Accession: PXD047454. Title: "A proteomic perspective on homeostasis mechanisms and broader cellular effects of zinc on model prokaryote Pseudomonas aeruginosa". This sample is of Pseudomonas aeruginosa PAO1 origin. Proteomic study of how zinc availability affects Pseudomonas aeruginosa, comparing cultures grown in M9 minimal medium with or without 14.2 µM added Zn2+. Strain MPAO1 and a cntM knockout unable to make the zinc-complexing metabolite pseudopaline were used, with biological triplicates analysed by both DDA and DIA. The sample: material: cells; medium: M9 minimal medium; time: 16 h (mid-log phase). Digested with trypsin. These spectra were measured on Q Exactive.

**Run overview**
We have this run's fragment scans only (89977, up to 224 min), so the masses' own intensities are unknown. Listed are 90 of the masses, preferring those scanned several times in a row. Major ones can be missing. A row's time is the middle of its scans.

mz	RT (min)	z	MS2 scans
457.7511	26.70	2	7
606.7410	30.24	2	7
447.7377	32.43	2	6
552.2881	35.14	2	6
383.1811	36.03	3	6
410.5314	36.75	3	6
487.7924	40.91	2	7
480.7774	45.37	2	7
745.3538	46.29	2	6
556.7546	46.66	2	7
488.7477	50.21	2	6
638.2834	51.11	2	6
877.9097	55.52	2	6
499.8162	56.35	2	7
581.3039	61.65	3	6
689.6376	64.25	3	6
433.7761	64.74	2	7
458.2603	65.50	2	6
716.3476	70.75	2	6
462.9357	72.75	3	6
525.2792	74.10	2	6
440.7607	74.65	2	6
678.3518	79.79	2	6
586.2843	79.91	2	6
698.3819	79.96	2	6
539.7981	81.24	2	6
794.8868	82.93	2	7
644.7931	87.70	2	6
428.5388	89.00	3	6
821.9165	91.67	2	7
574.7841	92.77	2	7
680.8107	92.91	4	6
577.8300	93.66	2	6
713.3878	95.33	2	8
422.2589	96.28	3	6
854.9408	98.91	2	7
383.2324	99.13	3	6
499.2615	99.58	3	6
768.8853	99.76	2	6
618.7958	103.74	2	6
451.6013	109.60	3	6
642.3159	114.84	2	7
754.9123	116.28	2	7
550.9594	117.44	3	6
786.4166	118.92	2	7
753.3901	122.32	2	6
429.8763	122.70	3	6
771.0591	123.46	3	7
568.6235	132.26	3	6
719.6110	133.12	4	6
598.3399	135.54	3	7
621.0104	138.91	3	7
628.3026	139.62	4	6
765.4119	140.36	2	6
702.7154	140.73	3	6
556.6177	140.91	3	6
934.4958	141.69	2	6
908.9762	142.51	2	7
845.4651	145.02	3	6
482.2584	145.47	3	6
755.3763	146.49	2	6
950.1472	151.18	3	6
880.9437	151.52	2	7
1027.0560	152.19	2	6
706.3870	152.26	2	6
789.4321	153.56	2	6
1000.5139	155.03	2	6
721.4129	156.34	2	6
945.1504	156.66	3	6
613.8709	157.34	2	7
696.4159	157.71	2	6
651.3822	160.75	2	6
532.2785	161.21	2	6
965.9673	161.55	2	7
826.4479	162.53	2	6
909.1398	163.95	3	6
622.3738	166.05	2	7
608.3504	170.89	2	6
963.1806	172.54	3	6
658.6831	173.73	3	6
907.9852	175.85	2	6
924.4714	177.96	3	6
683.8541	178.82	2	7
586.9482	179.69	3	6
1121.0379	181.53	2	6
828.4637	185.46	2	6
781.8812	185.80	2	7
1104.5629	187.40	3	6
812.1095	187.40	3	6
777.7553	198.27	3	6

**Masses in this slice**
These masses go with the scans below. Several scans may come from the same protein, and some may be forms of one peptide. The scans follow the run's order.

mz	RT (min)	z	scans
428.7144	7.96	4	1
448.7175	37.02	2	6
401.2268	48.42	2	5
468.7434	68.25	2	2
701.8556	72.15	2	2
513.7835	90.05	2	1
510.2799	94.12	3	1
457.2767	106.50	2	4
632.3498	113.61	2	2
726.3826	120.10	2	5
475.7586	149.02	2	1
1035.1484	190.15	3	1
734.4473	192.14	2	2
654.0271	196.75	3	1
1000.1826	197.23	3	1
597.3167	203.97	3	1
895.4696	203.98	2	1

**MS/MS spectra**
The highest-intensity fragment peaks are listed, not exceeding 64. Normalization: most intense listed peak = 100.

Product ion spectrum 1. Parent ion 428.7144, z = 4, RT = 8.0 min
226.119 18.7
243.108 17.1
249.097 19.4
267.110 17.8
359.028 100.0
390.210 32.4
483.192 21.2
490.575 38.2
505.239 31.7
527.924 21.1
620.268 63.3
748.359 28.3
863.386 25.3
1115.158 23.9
Suggested sequence: LEHKNQVDKDDSQR (high)
Protein: DUF2058 domain-containing protein (PA0937, Q9I521)
Matched peaks:
390.210: y3
505.239: y4
620.268: y5
748.359: y6
863.386: y7
490.575: y12(3+)
243.108: internal NQ
249.097: internal EH-18
267.110: internal EH

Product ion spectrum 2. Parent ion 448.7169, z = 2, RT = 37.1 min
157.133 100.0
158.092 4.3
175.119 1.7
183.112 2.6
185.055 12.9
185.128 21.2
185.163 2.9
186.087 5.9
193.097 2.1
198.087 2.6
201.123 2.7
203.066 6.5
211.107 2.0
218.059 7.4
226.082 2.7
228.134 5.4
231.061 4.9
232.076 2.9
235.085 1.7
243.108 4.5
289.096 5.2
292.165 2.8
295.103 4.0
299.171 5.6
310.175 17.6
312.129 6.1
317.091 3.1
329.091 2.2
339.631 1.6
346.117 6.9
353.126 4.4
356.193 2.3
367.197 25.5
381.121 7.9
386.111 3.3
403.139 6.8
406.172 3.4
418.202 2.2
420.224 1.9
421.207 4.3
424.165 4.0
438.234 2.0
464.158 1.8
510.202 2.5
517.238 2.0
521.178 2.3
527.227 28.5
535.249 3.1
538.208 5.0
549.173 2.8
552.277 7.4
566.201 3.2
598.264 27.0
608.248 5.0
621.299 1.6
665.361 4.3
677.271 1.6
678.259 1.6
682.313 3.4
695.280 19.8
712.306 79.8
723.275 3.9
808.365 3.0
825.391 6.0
Suggested sequence: ALNAC[Carbamidomethyl]GYK (very high)
Protein: Small ribosomal subunit protein uS11 (rpsK, Q9HWF8)
Matched peaks:
310.175: y2
367.197: y3
527.227: y4
598.264: y5
712.306: y6
825.391: y7
185.128: b2
299.171: b3
292.165: y2-18
510.202: y4-17
695.280: y6-17
808.365: y7-17
157.133: a2
158.092: internal NA-28
186.087: internal NA
218.059: internal C[Carbamidomethyl]G
228.134: internal LN
232.076: internal AC[Carbamidomethyl]
289.096: internal AC[Carbamidomethyl]G
346.117: internal NAC[Carbamidomethyl]
381.121: internal C[Carbamidomethyl]GY
403.139: internal NAC[Carbamidomethyl]G

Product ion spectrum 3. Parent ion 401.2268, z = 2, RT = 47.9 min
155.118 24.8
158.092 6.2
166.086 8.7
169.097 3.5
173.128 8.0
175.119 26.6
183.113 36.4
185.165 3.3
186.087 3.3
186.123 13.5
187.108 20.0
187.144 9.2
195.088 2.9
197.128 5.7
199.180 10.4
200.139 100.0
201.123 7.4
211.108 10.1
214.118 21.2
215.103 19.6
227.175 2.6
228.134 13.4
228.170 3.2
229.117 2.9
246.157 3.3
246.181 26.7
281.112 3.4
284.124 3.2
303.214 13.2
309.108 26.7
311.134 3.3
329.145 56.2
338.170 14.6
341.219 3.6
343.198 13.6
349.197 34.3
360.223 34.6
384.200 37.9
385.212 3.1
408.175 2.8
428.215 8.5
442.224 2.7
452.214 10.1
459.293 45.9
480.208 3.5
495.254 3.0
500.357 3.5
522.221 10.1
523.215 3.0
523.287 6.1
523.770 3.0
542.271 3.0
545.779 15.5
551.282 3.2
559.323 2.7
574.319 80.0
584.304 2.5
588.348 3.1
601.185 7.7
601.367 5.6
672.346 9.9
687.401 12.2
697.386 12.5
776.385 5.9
Suggested sequence: NLDVNVK (very high)
Protein: Small ribosomal subunit protein uS11 (rpsK, Q9HWF8)
Matched peaks:
246.181: y2
360.223: y3
459.293: y4
574.319: y5
687.401: y6
228.134: b2
442.224: b4
228.170: y2-18
343.198: y3-17
211.108: b2-17
200.139: a2
329.145: internal DVN
428.215: internal DVNV

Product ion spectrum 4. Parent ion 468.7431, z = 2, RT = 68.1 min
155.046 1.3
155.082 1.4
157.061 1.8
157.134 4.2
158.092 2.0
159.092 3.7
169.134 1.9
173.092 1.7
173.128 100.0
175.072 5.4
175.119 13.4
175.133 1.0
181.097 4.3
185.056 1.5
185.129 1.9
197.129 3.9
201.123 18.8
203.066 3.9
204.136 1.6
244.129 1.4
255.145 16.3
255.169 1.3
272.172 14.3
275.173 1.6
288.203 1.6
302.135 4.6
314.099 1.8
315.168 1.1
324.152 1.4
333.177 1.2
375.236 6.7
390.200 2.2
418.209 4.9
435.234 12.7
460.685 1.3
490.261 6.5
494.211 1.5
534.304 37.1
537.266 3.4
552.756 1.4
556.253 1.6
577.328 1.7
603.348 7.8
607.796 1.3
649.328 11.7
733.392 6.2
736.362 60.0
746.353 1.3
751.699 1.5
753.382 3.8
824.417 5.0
Suggested sequence: SLSDVYPR (very high)
Protein: Methyl-accepting chemotaxis protein PctB (pctB, Q9HW91)
Matched peaks:
175.119: y1
272.172: y2
435.234: y3
534.304: y4
649.328: y5
736.362: y6
201.123: b2
158.092: y1-17
255.145: y2-17
418.209: y3-17
173.128: a2
175.072: internal SD-28
185.056: internal SD-18
203.066: internal SD
302.135: internal SDV

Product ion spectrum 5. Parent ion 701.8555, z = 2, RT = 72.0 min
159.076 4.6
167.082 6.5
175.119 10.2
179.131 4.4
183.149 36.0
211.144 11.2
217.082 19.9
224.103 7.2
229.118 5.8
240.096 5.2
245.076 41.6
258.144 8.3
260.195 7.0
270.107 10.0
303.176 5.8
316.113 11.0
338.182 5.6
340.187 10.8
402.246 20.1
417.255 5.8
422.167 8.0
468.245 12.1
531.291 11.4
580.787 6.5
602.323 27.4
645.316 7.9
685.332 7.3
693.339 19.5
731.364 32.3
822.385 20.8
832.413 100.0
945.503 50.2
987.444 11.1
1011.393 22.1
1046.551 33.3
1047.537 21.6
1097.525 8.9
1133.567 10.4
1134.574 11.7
Suggested sequence: VSAAEEREREAR (low)
Protein: Chromosome partition protein Smc (smc, A0A385FW01), if the peptide is right
Matched peaks:
175.119: y1
531.291: y4
945.503: y7
258.144: b3
693.339: prec-17(2+)
Further peaks fit a co-eluting peptide: DGPSTLTEAEVQR [z=2] - b3 270.107, y2 303.176, y3 402.246, y5 602.323, y6 731.364, y7 832.413, y9 1046.551

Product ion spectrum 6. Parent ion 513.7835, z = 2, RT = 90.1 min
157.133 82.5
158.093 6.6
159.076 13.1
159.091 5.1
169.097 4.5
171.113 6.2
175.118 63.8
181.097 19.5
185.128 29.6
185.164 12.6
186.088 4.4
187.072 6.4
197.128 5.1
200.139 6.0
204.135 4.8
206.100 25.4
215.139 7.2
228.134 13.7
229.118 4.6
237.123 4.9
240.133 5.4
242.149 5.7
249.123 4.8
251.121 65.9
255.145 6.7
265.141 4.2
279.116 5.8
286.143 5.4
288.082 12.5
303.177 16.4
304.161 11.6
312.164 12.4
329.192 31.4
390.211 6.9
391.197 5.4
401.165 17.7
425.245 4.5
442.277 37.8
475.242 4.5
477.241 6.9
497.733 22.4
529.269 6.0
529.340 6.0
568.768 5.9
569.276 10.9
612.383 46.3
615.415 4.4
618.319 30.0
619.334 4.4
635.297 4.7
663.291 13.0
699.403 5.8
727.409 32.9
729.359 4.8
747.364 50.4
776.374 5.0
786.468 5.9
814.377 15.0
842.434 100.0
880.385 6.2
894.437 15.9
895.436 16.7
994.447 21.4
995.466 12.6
Suggested sequence: ALDDGIIGPR (very high)
Protein: Phosphatase NudJ (nudJ, Q9I0L3)
Matched peaks:
175.118: y1
329.192: y3
442.277: y4
612.383: y6
727.409: y7
842.434: y8
185.128: b2
158.093: y1-17
255.145: y2-17
312.164: y3-17
425.245: y4-17
157.133: a2
171.113: internal GI
229.118: internal LD
288.082: internal DDG
401.165: internal LDDG

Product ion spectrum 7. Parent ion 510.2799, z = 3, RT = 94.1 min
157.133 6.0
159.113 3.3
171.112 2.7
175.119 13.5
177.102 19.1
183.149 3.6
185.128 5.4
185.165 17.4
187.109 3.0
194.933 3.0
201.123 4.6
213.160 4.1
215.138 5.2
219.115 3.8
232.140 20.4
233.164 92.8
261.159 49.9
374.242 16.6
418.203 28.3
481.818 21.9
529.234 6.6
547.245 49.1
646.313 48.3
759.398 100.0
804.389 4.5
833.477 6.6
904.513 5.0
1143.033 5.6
Suggested sequence: IAAKDLTGEIVGEGR (very low)
Protein: HAMP domain-containing protein (GNQ20_08365, A0A6A9JYB0), if the peptide is right
Matched peaks:
175.119: y1
232.140: y2
418.203: y4
759.398: y7
185.128: b2
157.133: a2

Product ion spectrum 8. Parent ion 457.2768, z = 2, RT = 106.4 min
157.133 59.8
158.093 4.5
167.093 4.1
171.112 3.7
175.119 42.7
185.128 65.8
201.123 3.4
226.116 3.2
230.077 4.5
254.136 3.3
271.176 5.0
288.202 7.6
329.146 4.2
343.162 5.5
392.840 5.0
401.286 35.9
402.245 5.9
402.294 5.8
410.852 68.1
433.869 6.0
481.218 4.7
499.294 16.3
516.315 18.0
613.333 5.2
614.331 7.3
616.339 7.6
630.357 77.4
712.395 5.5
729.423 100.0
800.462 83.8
Suggested sequence: IAVNDLIR (very high)
Protein: DUF2058 domain-containing protein (PA0937, Q9I521)
Matched peaks:
175.119: y1
288.202: y2
401.286: y3
516.315: y4
630.357: y5
729.423: y6
800.462: y7
185.128: b2
158.093: y1-17
271.176: y2-17
613.333: y5-17
712.395: y6-17
157.133: a2
171.112: internal AV
230.077: internal ND
329.146: internal VND
343.162: internal NDL

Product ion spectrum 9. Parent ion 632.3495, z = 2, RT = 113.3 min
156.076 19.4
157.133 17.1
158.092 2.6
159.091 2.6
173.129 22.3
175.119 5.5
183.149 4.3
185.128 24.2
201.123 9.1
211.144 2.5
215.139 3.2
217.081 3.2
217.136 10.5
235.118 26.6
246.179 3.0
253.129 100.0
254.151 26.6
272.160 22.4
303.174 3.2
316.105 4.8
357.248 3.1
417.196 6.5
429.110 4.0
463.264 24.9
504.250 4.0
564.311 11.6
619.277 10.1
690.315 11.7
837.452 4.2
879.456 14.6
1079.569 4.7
Suggested sequence: IASITDVTPIPH (very high)
Protein: Small ribosomal subunit protein uS11 (rpsK, Q9HWF8)
Matched peaks:
156.076: y1
253.129: y2
463.264: y4
564.311: y5
879.456: y8
1079.569: y10
185.128: b2
272.160: b3
235.118: y2-18
254.151: b3-18
157.133: a2
173.129: internal SI-28
183.149: internal PI-28
201.123: internal SI
211.144: internal PI
215.139: internal IT
217.081: internal TD
417.196: internal SITD

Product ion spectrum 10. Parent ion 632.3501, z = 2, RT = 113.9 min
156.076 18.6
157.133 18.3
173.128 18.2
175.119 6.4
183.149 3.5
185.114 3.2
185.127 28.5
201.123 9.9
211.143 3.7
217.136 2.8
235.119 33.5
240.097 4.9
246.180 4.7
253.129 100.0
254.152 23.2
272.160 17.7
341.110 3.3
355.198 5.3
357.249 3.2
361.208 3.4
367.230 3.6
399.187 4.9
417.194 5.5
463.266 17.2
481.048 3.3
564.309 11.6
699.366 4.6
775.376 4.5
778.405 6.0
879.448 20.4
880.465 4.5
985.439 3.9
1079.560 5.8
Same precursor as scan 9. The peaks in common include that scan's b2, b3, y1, y2, y4, y5, y8 and y10.
Suggested sequence: IASITDVTPIPH (very high)
Protein: Small ribosomal subunit protein uS11 (rpsK, Q9HWF8)
Matched peaks:
156.076: y1
253.129: y2
463.266: y4
564.309: y5
778.405: y7
879.448: y8
1079.560: y10
185.127: b2
272.160: b3
235.119: y2-18
254.152: b3-18
367.230: b4-18
880.465: b9-18
157.133: a2
173.128: internal SI-28
183.149: internal PI-28
201.123: internal SI
211.143: internal PI
417.194: internal SITD

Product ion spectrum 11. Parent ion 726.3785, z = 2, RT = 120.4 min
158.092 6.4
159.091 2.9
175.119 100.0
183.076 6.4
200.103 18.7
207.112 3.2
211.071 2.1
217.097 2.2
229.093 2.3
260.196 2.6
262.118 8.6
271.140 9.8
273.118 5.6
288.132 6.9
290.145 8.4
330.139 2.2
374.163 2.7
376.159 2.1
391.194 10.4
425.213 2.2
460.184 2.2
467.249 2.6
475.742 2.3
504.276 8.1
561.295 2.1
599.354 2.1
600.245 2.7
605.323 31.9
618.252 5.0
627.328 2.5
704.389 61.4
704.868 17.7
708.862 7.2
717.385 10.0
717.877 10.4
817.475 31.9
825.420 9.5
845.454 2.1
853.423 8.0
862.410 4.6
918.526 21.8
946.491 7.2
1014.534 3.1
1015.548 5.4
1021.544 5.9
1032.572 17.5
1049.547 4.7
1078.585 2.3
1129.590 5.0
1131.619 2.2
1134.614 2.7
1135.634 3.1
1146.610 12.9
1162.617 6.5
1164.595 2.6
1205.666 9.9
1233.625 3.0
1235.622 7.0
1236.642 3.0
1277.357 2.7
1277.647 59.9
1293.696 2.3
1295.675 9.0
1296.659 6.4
Suggested sequence: ASFNNTIVTITDR (very high)
Protein: Small ribosomal subunit protein uS11 (rpsK, Q9HWF8)
Matched peaks:
175.119: y1
290.145: y2
391.194: y3
504.276: y4
605.323: y5
704.389: y6
817.475: y7
918.526: y8
1032.572: y9
1146.610: y10
1162.617: b11
1277.647: b12
158.092: y1-17
273.118: y2-17
374.163: y3-17
1015.548: y9-17
1129.590: y10-17
288.132: b3-18
618.252: b6-17
1134.614: a11
229.093: internal NN
262.118: internal FN
330.139: internal NNT
376.159: internal FNN

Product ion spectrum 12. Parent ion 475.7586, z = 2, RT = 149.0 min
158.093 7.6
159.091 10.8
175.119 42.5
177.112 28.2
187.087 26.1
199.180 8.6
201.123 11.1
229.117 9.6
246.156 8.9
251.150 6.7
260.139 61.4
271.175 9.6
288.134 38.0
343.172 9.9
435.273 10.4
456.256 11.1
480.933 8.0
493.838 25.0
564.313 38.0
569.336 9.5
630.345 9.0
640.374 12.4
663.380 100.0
Suggested sequence: TWVEFLR (very high)
Protein: Probable transcriptional regulator (PA0876, Q9I569)
Matched peaks:
175.119: y1
435.273: y3
564.313: y4
663.380: y5
288.134: b2
158.093: y1-17
271.175: y2-17
260.139: a2
201.123: internal VE-28
229.117: internal VE
159.091: immonium W

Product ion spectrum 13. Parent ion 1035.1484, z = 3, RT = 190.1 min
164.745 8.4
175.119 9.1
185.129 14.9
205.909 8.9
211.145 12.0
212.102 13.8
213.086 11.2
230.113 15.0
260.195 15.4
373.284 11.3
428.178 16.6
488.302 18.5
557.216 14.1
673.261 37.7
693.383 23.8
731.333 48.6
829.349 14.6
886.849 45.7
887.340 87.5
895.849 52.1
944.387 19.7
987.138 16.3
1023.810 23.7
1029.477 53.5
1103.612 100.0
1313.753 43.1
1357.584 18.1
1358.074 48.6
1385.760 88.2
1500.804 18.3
Suggested sequence: not identified

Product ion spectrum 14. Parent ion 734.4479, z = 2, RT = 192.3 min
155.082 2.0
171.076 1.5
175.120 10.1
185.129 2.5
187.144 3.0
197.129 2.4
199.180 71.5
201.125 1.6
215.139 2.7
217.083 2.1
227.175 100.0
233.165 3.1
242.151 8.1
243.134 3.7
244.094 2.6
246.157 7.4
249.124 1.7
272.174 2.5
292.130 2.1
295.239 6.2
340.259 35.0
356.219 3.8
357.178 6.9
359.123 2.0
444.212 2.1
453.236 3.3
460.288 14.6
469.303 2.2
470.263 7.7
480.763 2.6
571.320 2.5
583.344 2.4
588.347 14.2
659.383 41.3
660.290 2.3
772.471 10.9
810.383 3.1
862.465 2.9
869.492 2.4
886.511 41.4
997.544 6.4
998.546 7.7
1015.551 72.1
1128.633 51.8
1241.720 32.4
Suggested sequence: ILLIENLAQTLAR (very high)
Protein: Methyl-accepting chemotaxis protein PctB (pctB, Q9HW91)
Matched peaks:
175.120: y1
246.157: y2
460.288: y4
588.347: y5
659.383: y6
772.471: y7
886.511: y8
1015.551: y9
1128.633: y10
1241.720: y11
227.175: b2
340.259: b3
571.320: y5-17
869.492: y8-17
997.544: y9-18
199.180: a2
185.129: internal LA
187.144: internal TL-28
197.129: internal TL-18
215.139: internal TL
243.134: internal IE
244.094: internal EN
356.219: internal LIE
357.178: internal IEN
469.303: internal LLIE
470.263: internal LIEN
998.546: y9-18+i

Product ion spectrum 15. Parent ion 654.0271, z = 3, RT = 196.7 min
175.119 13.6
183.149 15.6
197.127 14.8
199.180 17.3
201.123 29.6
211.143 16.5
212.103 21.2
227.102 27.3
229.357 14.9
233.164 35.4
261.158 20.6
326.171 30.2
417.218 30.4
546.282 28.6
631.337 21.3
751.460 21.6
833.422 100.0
Suggested sequence: FIPEVLPLFAPNVNSFR (high)
Protein: Probable glutamine synthetase (spuB, Q9I6J3)
Matched peaks:
175.119: y1
833.422: y7
417.218: y7(2+)
631.337: y11(2+)
261.158: b2
233.164: a2
183.149: internal IP-28
211.143: internal IP
212.103: internal PN
227.102: internal PE
326.171: internal PEV

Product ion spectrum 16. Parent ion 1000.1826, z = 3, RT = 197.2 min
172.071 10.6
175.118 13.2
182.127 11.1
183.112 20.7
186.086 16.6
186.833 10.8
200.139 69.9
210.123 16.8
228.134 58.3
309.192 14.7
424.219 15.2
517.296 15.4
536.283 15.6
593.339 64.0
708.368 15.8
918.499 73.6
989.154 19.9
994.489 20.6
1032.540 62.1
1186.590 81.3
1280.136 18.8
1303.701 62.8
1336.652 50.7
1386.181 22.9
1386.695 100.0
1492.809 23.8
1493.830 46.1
Suggested sequence: no reliable match

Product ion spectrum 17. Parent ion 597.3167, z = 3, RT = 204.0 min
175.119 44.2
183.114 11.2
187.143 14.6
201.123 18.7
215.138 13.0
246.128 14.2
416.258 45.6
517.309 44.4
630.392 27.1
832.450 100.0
Suggested sequence: ITEVEC[Carbamidomethyl]LISDLTGIAR (high)
Protein: Probable glutamine synthetase (spuB, Q9I6J3)
Matched peaks:
175.119: y1
416.258: y4
517.309: y5
630.392: y6
832.450: y8
215.138: b2
187.143: a2
183.114: internal IS-18
201.123: internal IS

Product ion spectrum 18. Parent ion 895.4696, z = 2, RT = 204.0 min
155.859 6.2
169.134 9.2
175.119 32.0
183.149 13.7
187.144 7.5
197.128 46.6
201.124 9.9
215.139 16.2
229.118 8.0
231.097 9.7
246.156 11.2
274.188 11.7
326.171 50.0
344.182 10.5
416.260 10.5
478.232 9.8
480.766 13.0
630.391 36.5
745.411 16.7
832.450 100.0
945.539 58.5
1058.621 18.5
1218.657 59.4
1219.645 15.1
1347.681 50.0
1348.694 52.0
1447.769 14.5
The same neutral mass as scan 17, at another charge and at about the same time. The peaks in common include scan 17's b2, y1, y4, y6 and y8.
Suggested sequence: ITEVEC[Carbamidomethyl]LISDLTGIAR (very high)
Protein: Probable glutamine synthetase (spuB, Q9I6J3)
Matched peaks:
175.119: y1
246.156: y2
416.260: y4
630.391: y6
745.411: y7
832.450: y8
945.539: y9
1058.621: y10
1218.657: y11
1347.681: y12
215.139: b2
344.182: b3
197.128: b2-18
326.171: b3-18
187.144: a2
201.124: internal IS
229.118: internal EV
231.097: internal TE
1348.694: y12+i

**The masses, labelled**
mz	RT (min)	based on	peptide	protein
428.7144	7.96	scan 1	LEHKNQVDKDDSQR	DUF2058 domain-containing protein (Q9I521)
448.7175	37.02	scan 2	ALNAC[Carbamidomethyl]GYK	rpsK
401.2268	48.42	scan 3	NLDVNVK	rpsK
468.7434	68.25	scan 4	SLSDVYPR	pctB
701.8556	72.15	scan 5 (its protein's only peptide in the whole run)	VSAAEEREREAR (uncertain)	smc, if the peptide is right (rests on one peptide)
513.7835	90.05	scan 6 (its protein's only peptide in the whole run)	ALDDGIIGPR	nudJ (rests on one peptide)
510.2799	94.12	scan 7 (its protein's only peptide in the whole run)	IAAKDLTGEIVGEGR (only a guess)	HAMP domain-containing protein (A0A6A9JYB0), if the peptide is right (rests on one peptide)
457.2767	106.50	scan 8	IAVNDLIR	DUF2058 domain-containing protein (Q9I521)
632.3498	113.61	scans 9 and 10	IASITDVTPIPH	rpsK
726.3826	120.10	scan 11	ASFNNTIVTITDR	rpsK
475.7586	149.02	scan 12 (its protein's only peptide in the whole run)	TWVEFLR	Probable transcriptional regulator (Q9I569) (rests on one peptide)
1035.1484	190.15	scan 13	not assigned	-
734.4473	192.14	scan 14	ILLIENLAQTLAR	pctB
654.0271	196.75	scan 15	FIPEVLPLFAPNVNSFR	spuB
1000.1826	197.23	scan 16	not assigned	-
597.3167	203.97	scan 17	ITEVEC[Carbamidomethyl]LISDLTGIAR	spuB
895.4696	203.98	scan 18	ITEVEC[Carbamidomethyl]LISDLTGIAR	spuB

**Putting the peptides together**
- Scans 1 and 8: 2 peptides of DUF2058 domain-containing protein (PA0937, Q9I521). These scans cover residues 33-46 and 109-116 of its 179 residues.
- Scans 2, 3, 9, 10 and 11: 4 peptides of Small ribosomal subunit protein uS11 (rpsK, Q9HWF8). These scans cover residues 25-37, 81-87 and 99-118 of its 129 residues.
- Scans 4 and 14: 2 peptides of Methyl-accepting chemotaxis protein PctB (pctB, Q9HW91). These scans cover residues 65-77 and 215-222 of its 629 residues.
- Scans 15, 17 and 18: 2 peptides of Probable glutamine synthetase (spuB, Q9I6J3). These scans cover residues 17-32 and 297-313 of its 452 residues.